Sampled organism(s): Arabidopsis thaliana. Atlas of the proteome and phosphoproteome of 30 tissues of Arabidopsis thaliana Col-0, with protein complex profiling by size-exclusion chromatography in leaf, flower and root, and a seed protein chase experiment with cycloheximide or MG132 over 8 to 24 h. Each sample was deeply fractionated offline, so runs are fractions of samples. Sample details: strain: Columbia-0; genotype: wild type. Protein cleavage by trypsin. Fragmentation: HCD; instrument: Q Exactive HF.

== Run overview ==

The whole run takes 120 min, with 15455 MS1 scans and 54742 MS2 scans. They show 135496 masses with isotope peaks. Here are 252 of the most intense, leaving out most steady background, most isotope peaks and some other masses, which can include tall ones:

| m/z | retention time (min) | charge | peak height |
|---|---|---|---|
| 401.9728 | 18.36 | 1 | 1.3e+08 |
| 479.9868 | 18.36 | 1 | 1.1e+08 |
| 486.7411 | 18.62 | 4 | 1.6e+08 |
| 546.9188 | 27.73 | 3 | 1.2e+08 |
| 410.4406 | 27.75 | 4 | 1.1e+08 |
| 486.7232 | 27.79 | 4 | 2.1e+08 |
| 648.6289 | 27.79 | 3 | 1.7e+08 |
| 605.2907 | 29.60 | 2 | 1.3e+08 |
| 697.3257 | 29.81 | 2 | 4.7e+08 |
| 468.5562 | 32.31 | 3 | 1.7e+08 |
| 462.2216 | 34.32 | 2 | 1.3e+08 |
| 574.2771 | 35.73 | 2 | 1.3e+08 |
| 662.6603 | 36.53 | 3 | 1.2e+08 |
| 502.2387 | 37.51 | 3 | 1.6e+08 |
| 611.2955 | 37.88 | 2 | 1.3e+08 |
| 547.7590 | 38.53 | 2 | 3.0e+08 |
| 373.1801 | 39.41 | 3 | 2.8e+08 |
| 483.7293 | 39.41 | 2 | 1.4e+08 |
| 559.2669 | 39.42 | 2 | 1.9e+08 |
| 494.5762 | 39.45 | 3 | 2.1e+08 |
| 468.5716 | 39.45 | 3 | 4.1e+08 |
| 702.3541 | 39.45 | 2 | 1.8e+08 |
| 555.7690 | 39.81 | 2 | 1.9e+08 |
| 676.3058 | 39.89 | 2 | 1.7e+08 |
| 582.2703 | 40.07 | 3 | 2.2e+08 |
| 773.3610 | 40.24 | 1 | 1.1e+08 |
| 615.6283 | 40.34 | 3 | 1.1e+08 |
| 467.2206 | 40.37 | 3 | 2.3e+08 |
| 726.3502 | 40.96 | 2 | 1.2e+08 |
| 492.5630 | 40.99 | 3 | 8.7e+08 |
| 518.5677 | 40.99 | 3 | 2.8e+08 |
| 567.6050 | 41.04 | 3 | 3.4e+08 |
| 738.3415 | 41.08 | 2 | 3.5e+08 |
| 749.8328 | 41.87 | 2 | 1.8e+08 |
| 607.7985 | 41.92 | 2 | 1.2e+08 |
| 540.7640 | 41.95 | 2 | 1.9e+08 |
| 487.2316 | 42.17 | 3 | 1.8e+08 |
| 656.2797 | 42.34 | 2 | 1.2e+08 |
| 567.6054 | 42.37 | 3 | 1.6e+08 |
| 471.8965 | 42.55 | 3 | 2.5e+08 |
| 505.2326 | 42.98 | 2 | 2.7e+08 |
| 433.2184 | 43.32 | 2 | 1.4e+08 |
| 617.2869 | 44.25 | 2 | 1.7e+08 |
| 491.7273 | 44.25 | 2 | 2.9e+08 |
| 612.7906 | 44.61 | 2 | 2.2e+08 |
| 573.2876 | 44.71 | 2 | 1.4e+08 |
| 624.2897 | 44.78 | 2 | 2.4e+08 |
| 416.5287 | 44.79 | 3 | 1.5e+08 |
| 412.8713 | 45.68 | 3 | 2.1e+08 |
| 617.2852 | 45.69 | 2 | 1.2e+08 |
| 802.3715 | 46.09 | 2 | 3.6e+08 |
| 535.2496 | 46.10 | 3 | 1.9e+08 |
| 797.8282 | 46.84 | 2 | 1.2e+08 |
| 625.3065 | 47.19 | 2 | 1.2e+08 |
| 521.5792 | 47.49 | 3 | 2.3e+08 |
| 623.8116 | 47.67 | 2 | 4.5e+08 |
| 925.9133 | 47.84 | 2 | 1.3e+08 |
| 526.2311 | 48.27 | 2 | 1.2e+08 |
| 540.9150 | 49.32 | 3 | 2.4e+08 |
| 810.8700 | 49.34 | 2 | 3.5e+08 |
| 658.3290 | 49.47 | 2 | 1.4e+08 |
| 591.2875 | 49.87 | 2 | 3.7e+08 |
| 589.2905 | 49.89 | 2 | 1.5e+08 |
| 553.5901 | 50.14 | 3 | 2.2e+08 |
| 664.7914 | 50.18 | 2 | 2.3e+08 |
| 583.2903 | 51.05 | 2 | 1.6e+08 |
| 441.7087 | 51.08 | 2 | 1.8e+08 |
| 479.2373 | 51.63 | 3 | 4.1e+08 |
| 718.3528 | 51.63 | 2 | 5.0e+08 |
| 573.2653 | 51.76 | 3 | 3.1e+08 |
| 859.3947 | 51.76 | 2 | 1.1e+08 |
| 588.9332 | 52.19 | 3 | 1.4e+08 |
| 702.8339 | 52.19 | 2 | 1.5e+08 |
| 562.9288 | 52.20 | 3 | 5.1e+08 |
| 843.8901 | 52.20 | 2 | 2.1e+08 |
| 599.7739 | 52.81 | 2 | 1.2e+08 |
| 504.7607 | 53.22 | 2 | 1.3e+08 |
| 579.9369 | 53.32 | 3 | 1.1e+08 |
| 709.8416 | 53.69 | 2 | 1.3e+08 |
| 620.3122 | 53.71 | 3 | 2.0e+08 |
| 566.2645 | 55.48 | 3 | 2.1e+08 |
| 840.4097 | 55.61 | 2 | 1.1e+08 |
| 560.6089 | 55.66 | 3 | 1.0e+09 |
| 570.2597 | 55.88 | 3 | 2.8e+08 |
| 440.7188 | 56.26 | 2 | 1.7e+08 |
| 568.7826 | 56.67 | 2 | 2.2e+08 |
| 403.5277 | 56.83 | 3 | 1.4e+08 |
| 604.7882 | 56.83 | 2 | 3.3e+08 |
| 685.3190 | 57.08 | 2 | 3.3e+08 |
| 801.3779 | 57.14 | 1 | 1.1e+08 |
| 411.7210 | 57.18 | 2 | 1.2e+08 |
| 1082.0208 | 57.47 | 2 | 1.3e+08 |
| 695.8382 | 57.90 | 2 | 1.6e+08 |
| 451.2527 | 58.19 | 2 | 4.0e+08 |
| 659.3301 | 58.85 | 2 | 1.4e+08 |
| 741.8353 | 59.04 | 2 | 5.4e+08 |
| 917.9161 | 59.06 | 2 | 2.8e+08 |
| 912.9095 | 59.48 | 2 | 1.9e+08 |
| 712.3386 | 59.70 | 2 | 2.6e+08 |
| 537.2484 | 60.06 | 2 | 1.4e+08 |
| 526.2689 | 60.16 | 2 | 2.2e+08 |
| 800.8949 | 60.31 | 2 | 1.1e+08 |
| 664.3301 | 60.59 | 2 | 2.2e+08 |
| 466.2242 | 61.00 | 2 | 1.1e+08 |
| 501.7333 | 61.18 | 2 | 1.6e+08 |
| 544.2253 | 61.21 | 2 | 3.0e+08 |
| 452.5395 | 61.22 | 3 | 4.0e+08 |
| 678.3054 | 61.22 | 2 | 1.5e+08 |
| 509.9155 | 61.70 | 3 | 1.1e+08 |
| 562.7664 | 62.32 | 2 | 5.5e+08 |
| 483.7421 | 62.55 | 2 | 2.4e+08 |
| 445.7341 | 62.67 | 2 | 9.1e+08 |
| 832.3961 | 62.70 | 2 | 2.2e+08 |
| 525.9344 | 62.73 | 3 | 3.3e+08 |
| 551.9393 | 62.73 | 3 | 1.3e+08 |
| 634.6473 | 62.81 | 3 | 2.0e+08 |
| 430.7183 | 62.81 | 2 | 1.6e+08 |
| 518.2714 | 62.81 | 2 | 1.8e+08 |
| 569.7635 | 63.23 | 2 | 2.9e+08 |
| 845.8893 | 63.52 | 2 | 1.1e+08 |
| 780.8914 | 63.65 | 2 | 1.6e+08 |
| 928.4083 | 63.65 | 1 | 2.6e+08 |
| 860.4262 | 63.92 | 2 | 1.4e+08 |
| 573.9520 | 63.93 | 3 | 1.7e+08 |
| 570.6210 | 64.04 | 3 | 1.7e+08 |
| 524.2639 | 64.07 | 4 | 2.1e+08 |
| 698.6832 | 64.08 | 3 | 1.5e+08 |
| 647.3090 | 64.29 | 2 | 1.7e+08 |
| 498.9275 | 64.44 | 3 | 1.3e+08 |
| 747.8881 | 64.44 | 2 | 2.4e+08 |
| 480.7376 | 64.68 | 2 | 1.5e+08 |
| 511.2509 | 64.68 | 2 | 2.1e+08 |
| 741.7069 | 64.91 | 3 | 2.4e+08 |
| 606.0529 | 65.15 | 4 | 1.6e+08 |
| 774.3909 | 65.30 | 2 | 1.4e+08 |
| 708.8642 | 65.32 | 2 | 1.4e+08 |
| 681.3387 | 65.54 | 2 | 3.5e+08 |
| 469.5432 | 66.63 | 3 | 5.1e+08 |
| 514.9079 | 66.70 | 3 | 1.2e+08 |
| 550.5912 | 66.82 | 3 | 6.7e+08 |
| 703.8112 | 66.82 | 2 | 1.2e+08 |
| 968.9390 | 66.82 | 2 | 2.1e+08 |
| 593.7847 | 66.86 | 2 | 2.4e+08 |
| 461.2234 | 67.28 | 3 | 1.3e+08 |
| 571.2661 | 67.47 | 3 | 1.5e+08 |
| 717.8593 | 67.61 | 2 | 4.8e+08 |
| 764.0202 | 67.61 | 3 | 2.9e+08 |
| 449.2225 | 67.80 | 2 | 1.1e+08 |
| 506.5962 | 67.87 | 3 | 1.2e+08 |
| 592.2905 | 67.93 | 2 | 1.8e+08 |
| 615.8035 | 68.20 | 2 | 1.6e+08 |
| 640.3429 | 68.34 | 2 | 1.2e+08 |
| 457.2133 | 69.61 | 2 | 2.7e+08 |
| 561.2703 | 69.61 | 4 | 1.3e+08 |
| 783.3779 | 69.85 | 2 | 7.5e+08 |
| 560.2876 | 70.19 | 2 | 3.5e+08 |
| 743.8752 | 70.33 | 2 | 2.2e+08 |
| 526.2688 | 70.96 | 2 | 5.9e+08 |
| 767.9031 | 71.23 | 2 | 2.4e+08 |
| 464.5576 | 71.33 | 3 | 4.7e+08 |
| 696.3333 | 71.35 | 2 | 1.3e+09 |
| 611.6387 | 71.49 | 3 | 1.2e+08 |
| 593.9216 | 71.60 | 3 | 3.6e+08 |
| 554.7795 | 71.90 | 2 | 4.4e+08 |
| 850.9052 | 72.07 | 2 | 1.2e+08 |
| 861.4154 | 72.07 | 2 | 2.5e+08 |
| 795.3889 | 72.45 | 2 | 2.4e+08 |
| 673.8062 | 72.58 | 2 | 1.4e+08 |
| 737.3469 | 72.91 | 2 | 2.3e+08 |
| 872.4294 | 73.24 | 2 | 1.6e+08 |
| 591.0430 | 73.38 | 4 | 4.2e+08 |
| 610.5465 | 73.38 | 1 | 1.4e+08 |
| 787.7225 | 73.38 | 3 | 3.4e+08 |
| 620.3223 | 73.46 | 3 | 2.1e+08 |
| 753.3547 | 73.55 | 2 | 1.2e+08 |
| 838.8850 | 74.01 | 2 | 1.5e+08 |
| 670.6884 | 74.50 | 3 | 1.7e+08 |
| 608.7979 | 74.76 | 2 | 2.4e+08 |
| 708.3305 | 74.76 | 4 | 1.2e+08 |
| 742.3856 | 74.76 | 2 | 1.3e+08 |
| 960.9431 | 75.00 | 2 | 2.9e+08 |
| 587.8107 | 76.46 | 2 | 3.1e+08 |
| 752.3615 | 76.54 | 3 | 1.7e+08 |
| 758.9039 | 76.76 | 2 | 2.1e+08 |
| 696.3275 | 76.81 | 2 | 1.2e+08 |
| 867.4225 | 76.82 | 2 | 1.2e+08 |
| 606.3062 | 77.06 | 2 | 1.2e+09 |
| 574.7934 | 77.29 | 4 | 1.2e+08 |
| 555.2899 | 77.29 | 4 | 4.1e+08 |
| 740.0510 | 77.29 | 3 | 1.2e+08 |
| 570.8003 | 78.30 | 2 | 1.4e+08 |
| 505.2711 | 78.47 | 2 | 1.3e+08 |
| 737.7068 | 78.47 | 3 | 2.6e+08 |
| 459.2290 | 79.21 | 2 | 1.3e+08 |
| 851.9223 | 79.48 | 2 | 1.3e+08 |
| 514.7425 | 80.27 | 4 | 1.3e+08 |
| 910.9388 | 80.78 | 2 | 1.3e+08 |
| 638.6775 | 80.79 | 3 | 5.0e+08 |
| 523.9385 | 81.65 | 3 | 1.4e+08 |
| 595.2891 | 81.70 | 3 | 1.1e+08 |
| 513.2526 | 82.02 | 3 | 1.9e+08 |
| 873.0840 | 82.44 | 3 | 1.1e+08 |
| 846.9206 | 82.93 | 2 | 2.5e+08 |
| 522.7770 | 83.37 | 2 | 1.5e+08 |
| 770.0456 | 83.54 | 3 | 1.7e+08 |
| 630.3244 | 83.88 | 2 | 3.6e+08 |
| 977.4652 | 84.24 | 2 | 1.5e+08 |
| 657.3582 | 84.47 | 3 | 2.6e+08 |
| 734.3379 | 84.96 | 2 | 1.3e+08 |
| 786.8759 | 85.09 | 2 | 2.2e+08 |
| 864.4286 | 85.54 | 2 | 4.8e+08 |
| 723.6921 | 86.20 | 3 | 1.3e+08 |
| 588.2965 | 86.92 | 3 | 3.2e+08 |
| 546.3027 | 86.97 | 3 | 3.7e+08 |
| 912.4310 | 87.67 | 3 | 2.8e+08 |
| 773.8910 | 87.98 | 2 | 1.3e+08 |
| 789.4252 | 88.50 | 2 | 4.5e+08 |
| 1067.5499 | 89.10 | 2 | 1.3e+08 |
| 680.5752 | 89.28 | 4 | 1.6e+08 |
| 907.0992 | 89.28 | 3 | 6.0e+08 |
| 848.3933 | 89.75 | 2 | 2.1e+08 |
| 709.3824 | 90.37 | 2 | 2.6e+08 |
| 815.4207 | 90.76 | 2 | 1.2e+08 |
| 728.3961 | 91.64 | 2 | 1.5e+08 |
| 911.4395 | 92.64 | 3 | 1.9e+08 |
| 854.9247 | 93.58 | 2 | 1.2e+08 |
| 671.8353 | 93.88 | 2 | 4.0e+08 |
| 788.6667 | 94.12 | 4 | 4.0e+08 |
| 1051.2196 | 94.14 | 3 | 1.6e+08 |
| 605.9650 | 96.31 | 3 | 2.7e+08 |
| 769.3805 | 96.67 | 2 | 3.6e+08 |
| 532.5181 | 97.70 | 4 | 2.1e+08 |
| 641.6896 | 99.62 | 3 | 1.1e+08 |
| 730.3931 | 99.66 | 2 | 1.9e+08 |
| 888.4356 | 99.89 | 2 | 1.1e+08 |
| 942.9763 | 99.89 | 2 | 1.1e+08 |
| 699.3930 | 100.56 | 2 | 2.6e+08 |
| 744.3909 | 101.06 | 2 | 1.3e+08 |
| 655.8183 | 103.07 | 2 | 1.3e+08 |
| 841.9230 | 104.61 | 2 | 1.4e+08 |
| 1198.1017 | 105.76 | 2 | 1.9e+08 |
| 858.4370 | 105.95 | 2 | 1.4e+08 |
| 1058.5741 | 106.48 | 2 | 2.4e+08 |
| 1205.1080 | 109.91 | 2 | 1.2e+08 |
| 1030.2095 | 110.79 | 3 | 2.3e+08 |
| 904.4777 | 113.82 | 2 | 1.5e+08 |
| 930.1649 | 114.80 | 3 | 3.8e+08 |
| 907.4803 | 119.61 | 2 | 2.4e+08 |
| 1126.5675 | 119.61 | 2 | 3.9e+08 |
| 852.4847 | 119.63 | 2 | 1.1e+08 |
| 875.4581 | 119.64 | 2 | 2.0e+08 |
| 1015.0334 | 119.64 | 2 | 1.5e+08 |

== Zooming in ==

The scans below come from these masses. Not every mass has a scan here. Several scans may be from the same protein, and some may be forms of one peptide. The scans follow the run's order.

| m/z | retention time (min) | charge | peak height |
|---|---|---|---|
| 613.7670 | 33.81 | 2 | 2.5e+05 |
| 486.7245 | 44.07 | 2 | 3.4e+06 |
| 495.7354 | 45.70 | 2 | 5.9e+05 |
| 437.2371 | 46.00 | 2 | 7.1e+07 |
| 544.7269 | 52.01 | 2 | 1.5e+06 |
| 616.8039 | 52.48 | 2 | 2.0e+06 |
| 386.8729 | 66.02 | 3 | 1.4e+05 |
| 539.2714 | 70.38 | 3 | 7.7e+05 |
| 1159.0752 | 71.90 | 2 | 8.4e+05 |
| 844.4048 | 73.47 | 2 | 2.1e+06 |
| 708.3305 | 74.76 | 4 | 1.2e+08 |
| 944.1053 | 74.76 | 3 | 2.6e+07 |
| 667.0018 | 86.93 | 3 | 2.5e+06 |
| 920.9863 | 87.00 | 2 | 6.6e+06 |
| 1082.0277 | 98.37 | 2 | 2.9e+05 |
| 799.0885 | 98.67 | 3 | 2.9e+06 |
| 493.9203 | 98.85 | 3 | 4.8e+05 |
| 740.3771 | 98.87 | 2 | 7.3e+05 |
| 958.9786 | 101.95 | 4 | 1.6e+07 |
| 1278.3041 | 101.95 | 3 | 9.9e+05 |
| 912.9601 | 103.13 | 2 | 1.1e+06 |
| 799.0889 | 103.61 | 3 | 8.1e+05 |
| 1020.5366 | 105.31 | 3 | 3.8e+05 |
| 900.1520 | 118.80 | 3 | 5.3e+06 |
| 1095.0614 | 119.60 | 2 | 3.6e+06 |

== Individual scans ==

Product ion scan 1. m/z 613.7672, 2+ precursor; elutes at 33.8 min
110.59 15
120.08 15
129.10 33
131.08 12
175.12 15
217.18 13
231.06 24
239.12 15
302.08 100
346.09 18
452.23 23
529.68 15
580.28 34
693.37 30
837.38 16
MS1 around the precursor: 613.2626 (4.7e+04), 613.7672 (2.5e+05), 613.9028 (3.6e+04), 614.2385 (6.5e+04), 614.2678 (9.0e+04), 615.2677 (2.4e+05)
Fragment assignments: 175.12 -> y1+ +R | 452.23 -> y3+ +YN | 580.28 -> y4+ +Q | 693.37 -> y5+ +I | 231.06 -> b2+ +DD | 346.09 -> b3+ +D
Candidate peptides:
1. DDDSTIQYNR [0.99]
From: Transmembrane protein (AXX17_At5g62590, A0A178UDV8)

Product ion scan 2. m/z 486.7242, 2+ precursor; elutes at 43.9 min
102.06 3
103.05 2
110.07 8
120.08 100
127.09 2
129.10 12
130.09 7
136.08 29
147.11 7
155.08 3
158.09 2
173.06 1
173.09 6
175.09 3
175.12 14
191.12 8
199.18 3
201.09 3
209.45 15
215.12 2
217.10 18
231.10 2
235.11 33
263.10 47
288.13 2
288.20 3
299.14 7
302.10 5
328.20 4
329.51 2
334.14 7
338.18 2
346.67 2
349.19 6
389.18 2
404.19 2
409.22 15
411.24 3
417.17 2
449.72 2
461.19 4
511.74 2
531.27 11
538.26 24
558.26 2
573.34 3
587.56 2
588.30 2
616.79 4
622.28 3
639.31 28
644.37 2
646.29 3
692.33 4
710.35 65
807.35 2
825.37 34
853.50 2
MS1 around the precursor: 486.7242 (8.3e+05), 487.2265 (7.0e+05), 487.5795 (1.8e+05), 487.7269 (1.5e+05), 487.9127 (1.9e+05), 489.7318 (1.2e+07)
Fragment assignments: 175.12 -> y1+ +R | 338.18 -> y2+ +Y | 409.22 -> y3+ +A | 538.26 -> y4+ +E | 639.31 -> y5+ +T | 710.35 -> y6+ +A | 825.37 -> y7+ +D | 263.10 -> b2+ +FD | 334.14 -> b3+ +A | 158.09 -> y1-NH3+ | 622.28 -> y5-NH3+ | 692.33 -> y6-H2O+ | 346.67 -> y6-H2O++ | 404.19 -> y7-H2O++ | 235.11 -> a2+ | 155.08 -> int AT-H2O | 173.09 -> int AT | 201.09 -> int EA | 231.10 -> int TE | 102.06 -> E immonium | 120.08 -> F immonium | 136.08 -> Y immonium
Candidate peptides:
1. FDATEAYR [0.99]
From: Protein trichome birefringence-like 5 (TBL5, F4K5K4)

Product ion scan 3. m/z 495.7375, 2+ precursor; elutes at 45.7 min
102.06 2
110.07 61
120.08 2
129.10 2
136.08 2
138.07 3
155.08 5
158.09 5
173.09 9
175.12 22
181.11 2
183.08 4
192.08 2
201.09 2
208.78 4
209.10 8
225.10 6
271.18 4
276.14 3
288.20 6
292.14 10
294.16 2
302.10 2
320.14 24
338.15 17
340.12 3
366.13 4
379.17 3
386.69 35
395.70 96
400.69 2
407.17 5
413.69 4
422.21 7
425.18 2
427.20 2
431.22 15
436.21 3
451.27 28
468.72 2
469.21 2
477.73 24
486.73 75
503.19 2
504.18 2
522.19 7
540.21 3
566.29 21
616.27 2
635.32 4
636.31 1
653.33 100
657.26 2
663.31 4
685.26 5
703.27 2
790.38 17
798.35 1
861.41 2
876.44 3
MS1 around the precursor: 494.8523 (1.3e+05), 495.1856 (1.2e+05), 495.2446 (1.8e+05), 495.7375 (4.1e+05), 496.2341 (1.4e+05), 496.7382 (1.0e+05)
Fragment assignments: 175.12 -> y1+ +R | 288.20 -> y2+ +I | 451.27 -> y3+ +Y | 566.29 -> y4+ +D | 653.33 -> y5+ +S | 790.38 -> y6+ +H | 395.70 -> y6++ | 861.41 -> y7+ +A | 431.22 -> y7++ | 201.09 -> b2+ +EA | 338.15 -> b3+ +H | 425.18 -> b4+ +S | 540.21 -> b5+ +D | 703.27 -> b6+ +Y | 158.09 -> y1-NH3+ | 271.18 -> y2-NH3+ | 635.32 -> y5-H2O+ | 386.69 -> y6-H2O++ | 422.21 -> y7-H2O++ | 183.08 -> b2-H2O+ | 320.14 -> b3-H2O+ | 407.17 -> b4-H2O+ | 522.19 -> b5-H2O+ | 685.26 -> b6-H2O+ | 102.06 -> a1+ | 173.09 -> a2+ | 486.73 -> prec-H2O++ | 181.11 -> int AH-CO | 209.10 -> int AH | 225.10 -> int HS | 340.12 -> int HSD | 366.13 -> int SDY | 503.19 -> int HSDY | 110.07 -> H immonium | 136.08 -> Y immonium
Candidate peptides:
1. EAHSDYIR [0.99]
From: Coatomer subunit beta'-3 (At3g15980, Q8L828) (or a close relative)

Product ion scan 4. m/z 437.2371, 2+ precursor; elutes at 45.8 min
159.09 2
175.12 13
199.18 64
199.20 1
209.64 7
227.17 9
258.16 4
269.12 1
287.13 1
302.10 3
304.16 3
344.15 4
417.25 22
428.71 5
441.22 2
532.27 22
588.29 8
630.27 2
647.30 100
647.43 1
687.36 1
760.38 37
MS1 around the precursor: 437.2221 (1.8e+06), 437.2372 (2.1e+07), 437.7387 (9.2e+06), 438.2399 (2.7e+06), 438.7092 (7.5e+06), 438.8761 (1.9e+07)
Fragment assignments: 175.12 -> y1+ +R | 304.16 -> y2+ +E | 417.25 -> y3+ +L | 532.27 -> y4+ +D | 647.30 -> y5+ +D | 760.38 -> y6+ +L | 227.17 -> b2+ +IL | 287.13 -> y2-NH3+ | 630.27 -> y5-NH3+ | 199.18 -> a2+ | 344.15 -> int LDD
Candidate peptides:
1. ILDDLER [0.35]
2. ILDDIER [0.35]
3. IIDDLER [0.25]
From: T-complex protein 1 subunit theta (CCT8, Q94K05) (or a close relative)

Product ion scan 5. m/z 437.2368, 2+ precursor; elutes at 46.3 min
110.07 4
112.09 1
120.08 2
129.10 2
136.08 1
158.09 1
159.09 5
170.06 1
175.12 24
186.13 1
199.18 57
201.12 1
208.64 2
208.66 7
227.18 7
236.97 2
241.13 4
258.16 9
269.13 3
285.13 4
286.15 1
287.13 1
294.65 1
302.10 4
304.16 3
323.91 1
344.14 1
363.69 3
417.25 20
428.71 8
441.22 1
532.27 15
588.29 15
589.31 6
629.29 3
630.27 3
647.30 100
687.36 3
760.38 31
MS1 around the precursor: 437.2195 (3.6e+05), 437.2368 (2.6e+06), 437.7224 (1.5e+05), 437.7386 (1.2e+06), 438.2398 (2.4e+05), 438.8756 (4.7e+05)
Fragment assignments: 175.12 -> y1+ +R | 304.16 -> y2+ +E | 417.25 -> y3+ +L | 532.27 -> y4+ +D | 647.30 -> y5+ +D | 760.38 -> y6+ +L | 227.18 -> b2+ +IL | 158.09 -> y1-NH3+ | 286.15 -> y2-H2O+ | 287.13 -> y2-NH3+ | 629.29 -> y5-H2O+ | 630.27 -> y5-NH3+ | 199.18 -> a2+ | 344.14 -> int LDD | 112.09 -> R-NH3 immonium
Candidate peptides:
1. ILDDLER [0.35]
2. ILDDIER [0.35]
3. IIDDLER [0.25]
From: T-complex protein 1 subunit theta (CCT8, Q94K05) (or a close relative)

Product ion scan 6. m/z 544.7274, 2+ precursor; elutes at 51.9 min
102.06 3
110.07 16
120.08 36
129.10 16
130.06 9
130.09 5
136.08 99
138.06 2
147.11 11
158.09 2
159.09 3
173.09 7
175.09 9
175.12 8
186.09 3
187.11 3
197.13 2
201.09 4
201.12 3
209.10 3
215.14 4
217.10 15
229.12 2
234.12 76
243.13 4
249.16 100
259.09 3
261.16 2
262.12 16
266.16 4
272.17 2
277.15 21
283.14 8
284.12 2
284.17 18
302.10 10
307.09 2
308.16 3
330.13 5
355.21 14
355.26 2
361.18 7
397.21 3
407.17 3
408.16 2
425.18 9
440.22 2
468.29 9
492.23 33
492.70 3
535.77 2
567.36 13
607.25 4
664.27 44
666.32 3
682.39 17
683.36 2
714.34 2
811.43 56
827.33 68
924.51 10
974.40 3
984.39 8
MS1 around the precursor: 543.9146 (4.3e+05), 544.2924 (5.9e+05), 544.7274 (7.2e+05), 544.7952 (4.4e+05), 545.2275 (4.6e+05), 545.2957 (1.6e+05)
Fragment assignments: 175.12 -> y1+ +R | 361.18 -> y3+ +GE | 492.23 -> y4+ +M | 607.25 -> y5+ +D | 664.27 -> y6+ +G | 827.33 -> y7+ +Y | 974.40 -> y8+ +F | 262.12 -> b2+ +NF | 425.18 -> b3+ +Y | 158.09 -> y1-NH3+ | 407.17 -> b3-H2O+ | 408.16 -> b3-NH3+ | 234.12 -> a2+ | 102.06 -> E immonium | 120.08 -> F immonium | 136.08 -> Y immonium
Candidate peptides:
1. NFYGDMGER [0.99]
From: Kinesin-like protein KIN-12A (KIN12A, Q9LDN0) (or a close relative)
Looks chimeric with: YLEDVIAHK, charge 2, m/z 544.29; its peaks: 147.11 -> y1+ | 277.15 -> b2+ | 284.17 -> y2+ | 355.21 -> y3+ | 468.29 -> y4+ | 567.36 -> y5+ | 682.39 -> y6+ | 811.43 -> y7+ | 924.51 -> y8+

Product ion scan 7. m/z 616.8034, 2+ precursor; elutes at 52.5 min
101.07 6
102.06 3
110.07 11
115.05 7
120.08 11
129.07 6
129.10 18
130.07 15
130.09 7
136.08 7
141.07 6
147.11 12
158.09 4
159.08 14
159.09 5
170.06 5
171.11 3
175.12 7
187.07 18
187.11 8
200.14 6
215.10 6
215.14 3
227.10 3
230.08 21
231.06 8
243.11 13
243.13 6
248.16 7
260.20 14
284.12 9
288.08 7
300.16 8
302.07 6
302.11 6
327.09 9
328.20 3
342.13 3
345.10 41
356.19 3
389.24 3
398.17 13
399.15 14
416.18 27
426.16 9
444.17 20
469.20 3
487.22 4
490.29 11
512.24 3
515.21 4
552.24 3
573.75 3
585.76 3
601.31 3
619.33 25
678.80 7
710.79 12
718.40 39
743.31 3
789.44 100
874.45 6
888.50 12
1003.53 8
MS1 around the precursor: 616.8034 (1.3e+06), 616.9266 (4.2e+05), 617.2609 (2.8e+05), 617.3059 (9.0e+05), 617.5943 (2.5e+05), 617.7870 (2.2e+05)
Fragment assignments: 147.11 -> y1+ +K | 260.20 -> y2+ +L | 389.24 -> y3+ +E | 490.29 -> y4+ +T | 619.33 -> y5+ +E | 718.40 -> y6+ +V | 789.44 -> y7+ +A | 888.50 -> y8+ +V | 1003.53 -> y9+ +D | 115.05 -> b2+ +GG | 230.08 -> b3+ +D | 345.10 -> b4+ +D | 444.17 -> b5+ +V | 515.21 -> b6+ +A | 129.10 -> y1-H2O+ | 130.09 -> y1-NH3+ | 601.31 -> y5-H2O+ | 327.09 -> b4-H2O+ | 426.16 -> b5-H2O+ | 416.18 -> a5+ | 487.22 -> a6+ | 171.11 -> int VA | 187.11 -> int DV-CO | 215.10 -> int DV | 215.14 -> int EL-CO | 231.06 -> int DD | 243.13 -> int EL | 288.08 -> int GDD | 300.16 -> int AVE | 102.06 -> E immonium
Candidate peptides:
1. GGDDVAVETELK [0.99]
From: Protein trichome birefringence-like 5 (TBL5, F4K5K4)

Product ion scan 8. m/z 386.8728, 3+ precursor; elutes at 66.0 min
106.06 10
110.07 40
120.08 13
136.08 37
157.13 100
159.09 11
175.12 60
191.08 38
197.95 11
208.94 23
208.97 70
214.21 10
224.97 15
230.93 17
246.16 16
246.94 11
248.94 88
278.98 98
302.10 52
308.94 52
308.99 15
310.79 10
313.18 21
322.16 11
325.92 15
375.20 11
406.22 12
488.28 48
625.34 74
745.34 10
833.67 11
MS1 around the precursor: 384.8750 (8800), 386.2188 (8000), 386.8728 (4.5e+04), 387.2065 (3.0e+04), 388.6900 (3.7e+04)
Fragment assignments: 175.12 -> y1+ +R | 246.16 -> y2+ +A | 375.20 -> y3+ +E | 488.28 -> y4+ +I | 625.34 -> y5+ +H | 313.18 -> y5++ | 406.22 -> y6++ +W | 157.13 -> a2+ | 110.07 -> H immonium | 136.08 -> Y immonium | 159.09 -> W immonium
Candidate peptides:
1. ALYWHIEAR [0.99]
From: At5g08720 (HCF145, Q9C5A5)

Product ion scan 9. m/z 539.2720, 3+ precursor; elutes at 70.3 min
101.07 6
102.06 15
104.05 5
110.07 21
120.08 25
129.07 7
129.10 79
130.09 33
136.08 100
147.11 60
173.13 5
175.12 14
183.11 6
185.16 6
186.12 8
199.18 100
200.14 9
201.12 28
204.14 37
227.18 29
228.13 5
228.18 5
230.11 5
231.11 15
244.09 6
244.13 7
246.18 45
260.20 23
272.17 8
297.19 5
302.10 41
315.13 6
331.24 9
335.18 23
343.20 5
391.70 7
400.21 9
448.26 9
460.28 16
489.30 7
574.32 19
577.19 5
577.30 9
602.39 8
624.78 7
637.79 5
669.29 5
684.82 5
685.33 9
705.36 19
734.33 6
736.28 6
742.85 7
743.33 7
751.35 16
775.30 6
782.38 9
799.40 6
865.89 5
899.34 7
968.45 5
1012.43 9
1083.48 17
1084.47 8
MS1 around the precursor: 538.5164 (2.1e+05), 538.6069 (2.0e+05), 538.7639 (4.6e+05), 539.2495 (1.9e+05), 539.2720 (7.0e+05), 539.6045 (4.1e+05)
Fragment assignments: 147.11 -> y1+ +K | 246.18 -> y2+ +V | 489.30 -> y4+ +KD | 602.39 -> y5+ +I | 736.28 -> b6+ | 899.34 -> b7+ +Y | 1012.43 -> b8+ +L | 684.82 -> b11++ +IKD | 129.10 -> y1-H2O+ | 130.09 -> y1-NH3+ | 343.20 -> y3-H2O+ | 120.08 -> F immonium | 136.08 -> Y immonium
Candidate peptides:
1. DDKFDDYLIKDVK as its M+2 isotope [0.99]
From: Signal recognition particle subunit SRP72 (At1g67680, Q9FXD4)

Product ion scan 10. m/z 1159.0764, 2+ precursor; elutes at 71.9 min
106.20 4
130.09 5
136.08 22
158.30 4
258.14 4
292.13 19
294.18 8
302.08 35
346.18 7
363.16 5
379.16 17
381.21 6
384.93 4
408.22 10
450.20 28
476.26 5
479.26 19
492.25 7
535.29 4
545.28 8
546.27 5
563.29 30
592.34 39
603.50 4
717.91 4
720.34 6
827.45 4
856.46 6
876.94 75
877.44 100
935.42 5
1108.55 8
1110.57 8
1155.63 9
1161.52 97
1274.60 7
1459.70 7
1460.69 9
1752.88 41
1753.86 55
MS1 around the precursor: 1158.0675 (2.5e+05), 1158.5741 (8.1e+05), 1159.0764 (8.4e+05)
Fragment assignments: 476.26 -> y4+ | 720.34 -> y6+ +DE | 935.42 -> y8+ +SQ | 1161.52 -> y10+ +PE | 1274.60 -> y11+ +I | 1459.70 -> y13+ +NA | 1752.88 -> y16+ +PPV | 876.94 -> y16++ | 492.25 -> b4+ | 563.29 -> b5+ +A | 856.46 -> b8+ +PPV | 130.09 -> y1-NH3+ | 258.14 -> y2-H2O+ | 346.18 -> b3-H2O+ | 545.28 -> b5-H2O+ | 546.27 -> b5-NH3+ | 535.29 -> a5+ | 292.13 -> int YQ | 294.18 -> int PPV | 363.16 -> int YQA | 379.16 -> int SYQ | 408.22 -> int PPVN | 450.20 -> int SYQA | 479.26 -> int PPVNA | 592.34 -> int PPVNAI | 136.08 -> Y immonium | 877.44 -> y16++ isotope
Candidate peptides:
1. LSYQAPPVNAIPESQDESLEK as its M+2 isotope [0.90]
From: Kinesin-like protein KIN-12A (KIN12A, Q9LDN0)

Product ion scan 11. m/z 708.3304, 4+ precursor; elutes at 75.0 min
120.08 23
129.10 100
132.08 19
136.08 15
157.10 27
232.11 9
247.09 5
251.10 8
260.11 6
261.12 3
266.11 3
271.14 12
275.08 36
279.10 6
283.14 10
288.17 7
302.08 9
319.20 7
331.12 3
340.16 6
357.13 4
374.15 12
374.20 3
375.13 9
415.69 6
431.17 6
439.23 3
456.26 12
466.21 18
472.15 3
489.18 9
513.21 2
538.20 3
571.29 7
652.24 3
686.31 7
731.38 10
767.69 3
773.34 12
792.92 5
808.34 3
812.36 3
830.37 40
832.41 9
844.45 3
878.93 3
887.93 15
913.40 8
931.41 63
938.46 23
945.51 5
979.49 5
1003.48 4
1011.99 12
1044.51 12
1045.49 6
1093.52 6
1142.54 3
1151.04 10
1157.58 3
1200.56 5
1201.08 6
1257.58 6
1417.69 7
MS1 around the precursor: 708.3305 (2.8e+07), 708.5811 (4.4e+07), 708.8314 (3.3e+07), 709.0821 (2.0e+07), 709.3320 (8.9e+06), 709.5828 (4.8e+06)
Fragment assignments: 319.20 -> y3+ +TAK | 456.26 -> y4+ +H | 571.29 -> y5+ +D | 686.31 -> y6+ +D | 773.34 -> y7+ +S | 830.37 -> y8+ +G | 415.69 -> y8++ | 931.41 -> y9+ +T | 466.21 -> y9++ | 1044.51 -> y10+ +I | 1157.58 -> y11+ +L | 1417.69 -> y13+ +PY | 887.93 -> y17++ | 938.46 -> y18++ +T | 1011.99 -> y19++ +F | 1093.52 -> y20++ +Y | 1151.04 -> y21++ +D | 767.69 -> y21+++ | 1200.56 -> y22++ +V | 157.10 -> b2+ +GV | 271.14 -> b3+ +N | 431.17 -> b4+ +C(cam) | 808.34 -> b7+ +VDY | 439.23 -> y4-NH3+ | 812.36 -> y8-H2O+ | 913.40 -> y9-H2O+ | 878.93 -> y17-H2O++ | 1003.48 -> y19-NH3++ | 1142.54 -> y21-NH3++ | 513.21 -> b5-NH3+ | 129.10 -> a2+ | 232.11 -> int C(cam)V-CO | 247.09 -> int NC(cam)-CO | 251.10 -> int DY-CO | 260.11 -> int C(cam)V | 261.12 -> int PY | 275.08 -> int NC(cam) | 279.10 -> int DY | 331.12 -> int TGGD | 374.15 -> int VNC(cam) | 375.13 -> int C(cam)VD | 489.18 -> int NC(cam)VD | 538.20 -> int C(cam)VDY | 120.08 -> F immonium | 136.08 -> Y immonium
Candidate peptides:
1. GVNC(cam)VDYFTGGDKPYLITGSDDHTAK [0.99]
From: Coatomer subunit beta'-3 (At3g15980, Q8L828) (or a close relative)

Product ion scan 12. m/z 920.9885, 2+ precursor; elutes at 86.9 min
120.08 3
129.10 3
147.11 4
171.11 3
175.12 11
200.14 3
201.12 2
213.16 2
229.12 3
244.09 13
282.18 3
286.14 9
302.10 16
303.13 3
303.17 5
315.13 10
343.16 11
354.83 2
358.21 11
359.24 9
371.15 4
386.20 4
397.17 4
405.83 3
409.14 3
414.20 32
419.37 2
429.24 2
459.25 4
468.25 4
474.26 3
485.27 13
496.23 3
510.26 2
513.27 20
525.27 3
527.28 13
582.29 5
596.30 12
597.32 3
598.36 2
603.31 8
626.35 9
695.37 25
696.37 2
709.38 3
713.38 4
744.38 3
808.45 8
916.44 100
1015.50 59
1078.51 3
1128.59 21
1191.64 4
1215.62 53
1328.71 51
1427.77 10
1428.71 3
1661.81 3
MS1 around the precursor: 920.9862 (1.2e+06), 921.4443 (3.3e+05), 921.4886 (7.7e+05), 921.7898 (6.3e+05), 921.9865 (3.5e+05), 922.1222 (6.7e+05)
Fragment assignments: 175.12 -> y1+ +R | 359.24 -> y3+ +AI | 474.26 -> y4+ +D | 603.31 -> y5+ +E | 916.44 -> y8+ +PTD | 1015.50 -> y9+ +V | 1128.59 -> y10+ +I | 1215.62 -> y11+ +S | 1328.71 -> y12+ +L | 1427.77 -> y13+ +V | 171.11 -> b2+ +VA | 286.14 -> b3+ +D | 414.20 -> b4+ +Q | 513.27 -> b5+ +V | 626.35 -> b6+ +L | 713.38 -> b7+ +S | 397.17 -> b4-NH3+ | 695.37 -> b7-H2O+ | 386.20 -> a4+ | 485.27 -> a5+ | 201.12 -> int LS | 213.16 -> int VL | 244.09 -> int DQ | 315.13 -> int ADQ | 343.16 -> int DQV
Candidate peptides:
1. VADQVLSIVPTDEDAIR [0.99]
From: Signal recognition particle subunit SRP72 (At1g67680, Q9FXD4)

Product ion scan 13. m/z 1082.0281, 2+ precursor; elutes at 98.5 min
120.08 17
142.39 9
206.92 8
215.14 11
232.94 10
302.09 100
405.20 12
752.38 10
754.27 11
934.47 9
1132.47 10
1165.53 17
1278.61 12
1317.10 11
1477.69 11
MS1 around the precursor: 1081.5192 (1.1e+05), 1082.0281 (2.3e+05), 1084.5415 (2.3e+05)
Fragment assignments: 405.20 -> y3+ +EEK | 1165.53 -> y9+ | 1278.61 -> y10+ +L | 1477.69 -> y12+ +AQ
Candidate peptides:
1. VLSANAEAQLNIEC(cam)LMEEK as its M+1 isotope [0.60]
2. another sequence or form [0.40]
From: Heat shock 70 kDa protein 16 (HSP70-16, Q9SAB1), if the peptide is right

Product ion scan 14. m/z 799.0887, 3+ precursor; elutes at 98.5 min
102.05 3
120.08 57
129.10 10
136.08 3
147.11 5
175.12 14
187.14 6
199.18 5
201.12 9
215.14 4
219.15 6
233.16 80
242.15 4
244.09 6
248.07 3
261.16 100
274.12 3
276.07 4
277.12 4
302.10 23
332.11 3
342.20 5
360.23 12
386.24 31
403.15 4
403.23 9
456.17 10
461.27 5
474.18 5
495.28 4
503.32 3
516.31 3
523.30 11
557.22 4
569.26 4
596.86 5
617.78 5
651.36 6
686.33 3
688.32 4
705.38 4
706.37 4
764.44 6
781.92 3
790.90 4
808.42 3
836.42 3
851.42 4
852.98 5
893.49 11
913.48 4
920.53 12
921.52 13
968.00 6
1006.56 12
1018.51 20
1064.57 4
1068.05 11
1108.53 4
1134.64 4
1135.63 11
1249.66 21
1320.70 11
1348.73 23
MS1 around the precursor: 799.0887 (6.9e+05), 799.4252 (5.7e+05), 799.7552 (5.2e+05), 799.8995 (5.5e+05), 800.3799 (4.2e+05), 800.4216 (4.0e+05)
Fragment assignments: 147.11 -> y1+ +K | 386.24 -> y4+ +PAA | 523.30 -> y5+ +H | 651.36 -> y6+ +Q | 764.44 -> y7+ +I | 893.49 -> y8+ +E | 1006.56 -> y9+ +L | 1249.66 -> y11+ +NE | 1348.73 -> y12+ +V | 781.92 -> y14++ +TI | 852.98 -> y16++ +AA | 968.00 -> y18++ +N(deam)D | 1018.51 -> y19++ +T | 1068.05 -> y20++ +V | 261.16 -> b2+ +LF | 360.23 -> b3+ +V | 461.27 -> b4+ +T | 129.10 -> y1-H2O+ | 201.12 -> y2-NH3+ | 495.28 -> y9-NH3++ | 233.16 -> a2+ | 187.14 -> int TI-CO | 215.14 -> int TI | 242.15 -> int IQ | 244.09 -> int NE | 302.10 -> int N(deam)DA | 332.11 -> int TN(deam)D | 102.05 -> E immonium | 120.08 -> F immonium
Candidate peptides:
1. LFVTN(deam)DAATIVNELEIQHPAAK [0.95]
From: T-complex protein 1 subunit theta (CCT8, Q94K05)

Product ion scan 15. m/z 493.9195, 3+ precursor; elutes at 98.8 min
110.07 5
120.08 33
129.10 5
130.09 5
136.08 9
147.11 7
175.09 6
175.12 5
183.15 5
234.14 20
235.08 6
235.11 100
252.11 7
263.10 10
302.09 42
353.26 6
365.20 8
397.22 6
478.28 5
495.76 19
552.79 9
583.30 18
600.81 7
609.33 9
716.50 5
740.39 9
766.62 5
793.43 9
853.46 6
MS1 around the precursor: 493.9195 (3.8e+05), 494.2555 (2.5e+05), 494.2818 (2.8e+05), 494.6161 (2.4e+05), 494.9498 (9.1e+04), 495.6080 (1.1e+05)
Fragment assignments: 147.11 -> y1+ +K | 234.14 -> y2+ +S | 740.39 -> y6+ | 853.46 -> y7+ +L | 495.76 -> y8++ +H | 552.79 -> y9++ +N | 609.33 -> y10++ +L | 263.10 -> b2+ +DF | 129.10 -> y1-H2O+ | 130.09 -> y1-NH3+ | 600.81 -> y10-NH3++ | 235.11 -> a2+ | 252.11 -> int NH | 365.20 -> int LNH | 478.28 -> int LNHL | 110.07 -> H immonium | 120.08 -> F immonium | 136.08 -> Y immonium
Candidate peptides:
1. DFLNHLETYLSK [0.99]
From: Peroxisomal membrane protein 11A (PEX11A, Q9FZF1)

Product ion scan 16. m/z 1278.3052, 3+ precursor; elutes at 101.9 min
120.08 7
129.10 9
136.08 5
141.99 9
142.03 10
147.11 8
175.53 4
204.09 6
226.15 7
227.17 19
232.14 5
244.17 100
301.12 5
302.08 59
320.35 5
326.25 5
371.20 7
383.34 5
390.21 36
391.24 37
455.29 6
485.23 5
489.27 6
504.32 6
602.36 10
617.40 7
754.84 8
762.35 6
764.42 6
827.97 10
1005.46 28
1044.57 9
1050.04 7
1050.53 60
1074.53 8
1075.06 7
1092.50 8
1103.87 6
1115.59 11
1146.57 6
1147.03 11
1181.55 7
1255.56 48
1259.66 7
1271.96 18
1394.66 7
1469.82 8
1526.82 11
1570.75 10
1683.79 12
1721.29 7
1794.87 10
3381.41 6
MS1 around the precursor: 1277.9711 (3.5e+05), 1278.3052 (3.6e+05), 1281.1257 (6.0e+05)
Fragment assignments: 147.11 -> y1+ +K | 244.17 -> y2+ +P | 391.24 -> y3+ +F | 504.32 -> y4+ +L | 617.40 -> y5+ +L | 1044.57 -> y9+ | 1259.66 -> y11+ +NT | 1526.82 -> y14+ +GPI | 827.97 -> y15++ +K | 371.20 -> b3+ +VRD | 1005.46 -> b8+ | 1092.50 -> b9+ +S | 1255.56 -> b10+ +Y | 1683.79 -> b14+ | 1181.55 -> b21++ | 129.10 -> y1-H2O+ | 226.15 -> y2-H2O+ | 120.08 -> b2-NH3++ | 1271.96 -> prec-NH3+++ | 227.17 -> int LL | 136.08 -> Y immonium
Candidate peptides:
1. VRDYEVQDSYPFAIGFSSDKGPINTPSNELLFPK as its M+2 isotope [0.90]
From: Heat shock 70 kDa protein 16 (HSP70-16, Q9SAB1)

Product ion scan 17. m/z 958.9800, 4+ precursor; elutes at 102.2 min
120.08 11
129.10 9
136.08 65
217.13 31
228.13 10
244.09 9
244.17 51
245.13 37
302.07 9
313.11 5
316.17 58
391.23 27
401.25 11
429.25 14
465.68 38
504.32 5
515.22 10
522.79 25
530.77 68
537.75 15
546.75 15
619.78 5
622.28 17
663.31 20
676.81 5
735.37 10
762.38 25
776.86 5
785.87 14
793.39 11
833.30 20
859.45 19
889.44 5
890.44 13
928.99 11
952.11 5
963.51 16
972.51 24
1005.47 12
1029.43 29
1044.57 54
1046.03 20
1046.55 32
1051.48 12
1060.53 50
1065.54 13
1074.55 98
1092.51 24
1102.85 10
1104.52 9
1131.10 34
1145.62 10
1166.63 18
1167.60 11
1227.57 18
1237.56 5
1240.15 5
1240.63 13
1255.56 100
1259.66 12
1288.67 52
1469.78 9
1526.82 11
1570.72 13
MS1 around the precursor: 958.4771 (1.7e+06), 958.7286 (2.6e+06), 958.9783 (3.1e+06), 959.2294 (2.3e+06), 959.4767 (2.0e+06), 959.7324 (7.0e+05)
Fragment assignments: 244.17 -> y2+ +PK | 391.23 -> y3+ +F | 504.32 -> y4+ +L | 1044.57 -> y9+ | 522.79 -> y9++ | 1145.62 -> y10+ +T | 1259.66 -> y11+ +N | 1469.78 -> y13+ +PI | 1526.82 -> y14+ +G | 928.99 -> y17++ +SDK | 972.51 -> y18++ +S | 1046.03 -> y19++ +F | 1074.55 -> y20++ +G | 1131.10 -> y21++ +I | 1166.63 -> y22++ +A | 1240.15 -> y23++ +F | 1288.67 -> y24++ +P | 859.45 -> y24+++ | 663.31 -> b5+ | 762.38 -> b6+ +V | 890.44 -> b7+ +Q | 1005.47 -> b8+ +D | 1092.51 -> b9+ +S | 546.75 -> b9++ | 1255.56 -> b10+ +Y | 676.81 -> b11++ +P | 1570.72 -> b13+ +FA | 785.87 -> b13++ | 129.10 -> y1-H2O+ | 963.51 -> y18-H2O++ | 1065.54 -> y20-H2O++ | 120.08 -> b2-NH3++ | 537.75 -> b9-H2O++ | 1237.56 -> b10-H2O+ | 619.78 -> b10-NH3++ | 776.86 -> b13-H2O++ | 1227.57 -> a10+ | 217.13 -> int PF-CO | 228.13 -> int VQ | 244.09 -> int QD | 245.13 -> int PF | 316.17 -> int PFA | 429.25 -> int PFAI | 136.08 -> Y immonium
Candidate peptides:
1. VRDYEVQDSYPFAIGFSSDKGPINTPSNELLFPK as its M+2 isotope [0.99]
From: Heat shock 70 kDa protein 16 (HSP70-16, Q9SAB1)

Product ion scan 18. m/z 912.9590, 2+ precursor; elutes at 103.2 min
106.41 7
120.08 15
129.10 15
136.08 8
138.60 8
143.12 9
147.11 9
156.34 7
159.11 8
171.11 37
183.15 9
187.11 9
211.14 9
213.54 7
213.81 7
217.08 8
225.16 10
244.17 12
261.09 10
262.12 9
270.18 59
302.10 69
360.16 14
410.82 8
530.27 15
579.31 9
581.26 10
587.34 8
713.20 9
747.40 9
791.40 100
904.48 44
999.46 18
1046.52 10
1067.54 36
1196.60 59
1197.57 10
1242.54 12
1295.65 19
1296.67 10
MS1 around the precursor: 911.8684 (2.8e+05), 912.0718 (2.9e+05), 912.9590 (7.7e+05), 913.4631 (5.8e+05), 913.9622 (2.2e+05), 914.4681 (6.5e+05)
Fragment assignments: 147.11 -> y1+ +K | 581.26 -> y5+ | 791.40 -> y7+ +PI | 904.48 -> y8+ +L | 1067.54 -> y9+ +Y | 1196.60 -> y10+ +E | 1295.65 -> y11+ +V | 171.11 -> b2+ +GI | 270.18 -> b3+ +V | 530.27 -> b5+ +ME | 129.10 -> y1-H2O+ | 143.12 -> a2+ | 183.15 -> int LP-CO | 211.14 -> int LP | 261.09 -> int ME | 360.16 -> int VME | 136.08 -> Y immonium
Candidate peptides:
1. GIVMEVEYLPISSMEK [0.99]
From: Mediator of RNA polymerase II transcription subunit 20a (MED20A, Q6NPF4)

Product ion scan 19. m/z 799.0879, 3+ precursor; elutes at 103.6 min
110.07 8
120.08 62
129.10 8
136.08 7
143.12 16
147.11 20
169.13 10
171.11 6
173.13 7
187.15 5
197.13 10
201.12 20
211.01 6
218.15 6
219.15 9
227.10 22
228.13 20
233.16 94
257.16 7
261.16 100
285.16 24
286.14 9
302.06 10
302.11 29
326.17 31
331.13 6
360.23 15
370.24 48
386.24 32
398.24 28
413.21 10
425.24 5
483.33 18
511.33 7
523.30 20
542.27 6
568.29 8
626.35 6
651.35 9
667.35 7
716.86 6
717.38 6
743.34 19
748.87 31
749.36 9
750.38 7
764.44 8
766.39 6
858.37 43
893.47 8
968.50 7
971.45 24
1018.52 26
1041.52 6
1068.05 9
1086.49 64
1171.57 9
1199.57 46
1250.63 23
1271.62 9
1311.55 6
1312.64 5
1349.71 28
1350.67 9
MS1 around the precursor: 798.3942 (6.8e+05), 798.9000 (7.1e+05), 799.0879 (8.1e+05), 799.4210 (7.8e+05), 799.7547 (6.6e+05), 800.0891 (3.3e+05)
The same precursor as scan 14, but 5 min later. A modification may sit on another residue here, which would move the fragments between the two sites. Recurring here: scan 14's y1+, y4+, y5+, y6+, y7+, y8+, y19++ and y20++.
Fragment assignments: 147.11 -> y1+ +K | 218.15 -> y2+ +A | 386.24 -> y4+ +PA | 523.30 -> y5+ +H | 651.35 -> y6+ +Q | 764.44 -> y7+ +I | 893.47 -> y8+ +E | 1250.63 -> y11+ +N(deam)EL | 1349.71 -> y12+ +V | 1018.52 -> y19++ | 1068.05 -> y20++ +V | 261.16 -> b2+ +LF | 360.23 -> b3+ +V | 129.10 -> y1-H2O+ | 201.12 -> y2-NH3+ | 233.16 -> a2+ | 331.13 -> int TND | 110.07 -> H immonium | 120.08 -> F immonium
Candidate peptides:
1. LFVTNDAATIVN(deam)ELEIQHPAAK [0.95]
From: T-complex protein 1 subunit theta (CCT8, Q94K05)

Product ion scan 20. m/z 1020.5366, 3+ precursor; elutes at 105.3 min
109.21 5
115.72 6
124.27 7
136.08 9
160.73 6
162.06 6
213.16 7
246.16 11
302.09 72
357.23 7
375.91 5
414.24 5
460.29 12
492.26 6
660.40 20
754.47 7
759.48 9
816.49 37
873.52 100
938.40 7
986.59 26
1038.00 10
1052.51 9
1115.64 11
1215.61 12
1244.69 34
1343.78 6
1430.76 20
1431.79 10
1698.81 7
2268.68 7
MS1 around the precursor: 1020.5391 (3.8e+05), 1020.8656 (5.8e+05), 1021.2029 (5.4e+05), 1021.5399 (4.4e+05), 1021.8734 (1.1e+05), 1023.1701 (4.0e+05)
Fragment assignments: 246.16 -> y2+ +AR | 460.29 -> y4+ +TI | 660.40 -> y6+ +TV | 759.48 -> y7+ +V | 816.49 -> y8+ +G | 873.52 -> y9+ +G | 986.59 -> y10+ +I | 1115.64 -> y11+ +E | 1244.69 -> y12+ +E | 357.23 -> b3+ +LSR | 1215.61 -> b11+ | 1698.81 -> b16-H2O+ | 136.08 -> Y immonium
Candidate peptides:
1. LSRPSPEDLGYVDSISVEEIGGVTVTIAR [0.90]
From: T-complex protein 1 subunit theta (CCT8, Q94K05)

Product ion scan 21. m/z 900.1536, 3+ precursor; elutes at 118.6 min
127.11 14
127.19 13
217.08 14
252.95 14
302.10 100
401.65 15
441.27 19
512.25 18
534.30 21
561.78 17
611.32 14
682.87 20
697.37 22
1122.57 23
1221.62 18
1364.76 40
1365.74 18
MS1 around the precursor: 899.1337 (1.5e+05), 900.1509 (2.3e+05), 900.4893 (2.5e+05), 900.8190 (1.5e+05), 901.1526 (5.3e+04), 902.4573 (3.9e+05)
Fragment assignments: none
Candidate peptides: no peptide assigned

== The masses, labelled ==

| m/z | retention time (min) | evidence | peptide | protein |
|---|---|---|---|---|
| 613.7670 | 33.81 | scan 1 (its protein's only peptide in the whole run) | DDDSTIQYNR | Transmembrane protein (A0A178UDV8) (rests on one peptide) |
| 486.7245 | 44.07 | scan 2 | FDATEAYR | TBL5 |
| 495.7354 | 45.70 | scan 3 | EAHSDYIR | At3g15980 (or a close relative) |
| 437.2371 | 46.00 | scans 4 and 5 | ILDDLER (I or L uncertain) | CCT8 (or a close relative) |
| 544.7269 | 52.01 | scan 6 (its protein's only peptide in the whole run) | NFYGDMGER | KIN12A (or a close relative) (rests on one peptide) |
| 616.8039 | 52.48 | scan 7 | GGDDVAVETELK | TBL5 |
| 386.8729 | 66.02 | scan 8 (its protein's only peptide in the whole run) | ALYWHIEAR | HCF145 (rests on one peptide) |
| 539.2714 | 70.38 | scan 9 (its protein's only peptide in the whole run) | DDKFDDYLIKDVK as its M+2 isotope | Signal recognition particle subunit SRP72 (Q9FXD4) (rests on one peptide) |
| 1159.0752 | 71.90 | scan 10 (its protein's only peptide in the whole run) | LSYQAPPVNAIPESQDESLEK as its M+2 isotope | KIN12A (rests on one peptide) |
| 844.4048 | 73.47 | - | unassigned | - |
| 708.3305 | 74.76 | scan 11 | GVNC(cam)VDYFTGGDKPYLITGSDDHTAK | At3g15980 (or a close relative) |
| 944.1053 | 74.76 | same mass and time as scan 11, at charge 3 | GVNC(cam)VDYFTGGDKPYLITGSDDHTAK | At3g15980 (or a close relative) |
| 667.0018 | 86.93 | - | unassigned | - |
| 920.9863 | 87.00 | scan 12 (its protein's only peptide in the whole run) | VADQVLSIVPTDEDAIR | Signal recognition particle subunit SRP72 (Q9FXD4) (rests on one peptide) |
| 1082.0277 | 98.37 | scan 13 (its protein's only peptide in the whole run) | VLSANAEAQLNIEC(cam)LMEEK as its M+1 isotope (uncertain) | HSP70-16, if the peptide is right (rests on one peptide) |
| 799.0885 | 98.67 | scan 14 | LFVTN(deam)DAATIVNELEIQHPAAK | CCT8 |
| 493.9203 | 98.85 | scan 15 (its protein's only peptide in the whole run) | DFLNHLETYLSK | PEX11A (rests on one peptide) |
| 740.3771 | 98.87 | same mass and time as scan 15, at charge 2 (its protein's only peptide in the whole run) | DFLNHLETYLSK | PEX11A (rests on one peptide) |
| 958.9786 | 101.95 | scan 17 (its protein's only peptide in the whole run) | VRDYEVQDSYPFAIGFSSDKGPINTPSNELLFPK as its M+2 isotope | HSP70-16 (rests on one peptide) |
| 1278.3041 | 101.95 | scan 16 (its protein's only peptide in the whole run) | VRDYEVQDSYPFAIGFSSDKGPINTPSNELLFPK as its M+2 isotope | HSP70-16 (rests on one peptide) |
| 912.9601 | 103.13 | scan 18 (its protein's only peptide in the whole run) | GIVMEVEYLPISSMEK | MED20A (rests on one peptide) |
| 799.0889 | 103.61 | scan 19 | LFVTNDAATIVN(deam)ELEIQHPAAK | CCT8 |
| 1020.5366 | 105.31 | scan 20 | LSRPSPEDLGYVDSISVEEIGGVTVTIAR | CCT8 |
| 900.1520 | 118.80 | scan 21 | unassigned | - |
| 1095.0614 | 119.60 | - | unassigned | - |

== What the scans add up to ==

- Scans 2 and 7: 2 peptides of Protein trichome birefringence-like 5 (TBL5, F4K5K4). These scans cover residues 88-99 and 339-346 of its 485 residues.
- Scans 3 and 11: 2 peptides of Coatomer subunit beta'-3 (At3g15980, Q8L828). These scans cover residues 96-103 and 187-212 of its 909 residues. Each could also come from a close relative.
- Scans 4, 5, 14, 19 and 20: 3 peptides of T-complex protein 1 subunit theta (CCT8, Q94K05). These scans cover residues 63-84, 339-367 and 387-393 of its 549 residues. 1 of the peptides could also come from a close relative.
- Scans 6 and 10: 2 peptides of Kinesin-like protein KIN-12A (KIN12A, Q9LDN0). These scans cover residues 965-973 and 1007-1027 of its 1292 residues. 1 of the peptides could also come from a close relative.
- Scans 9 and 12: 2 peptides of Signal recognition particle subunit SRP72 (At1g67680, Q9FXD4). These scans cover residues 42-58 and 67-79 of its 664 residues.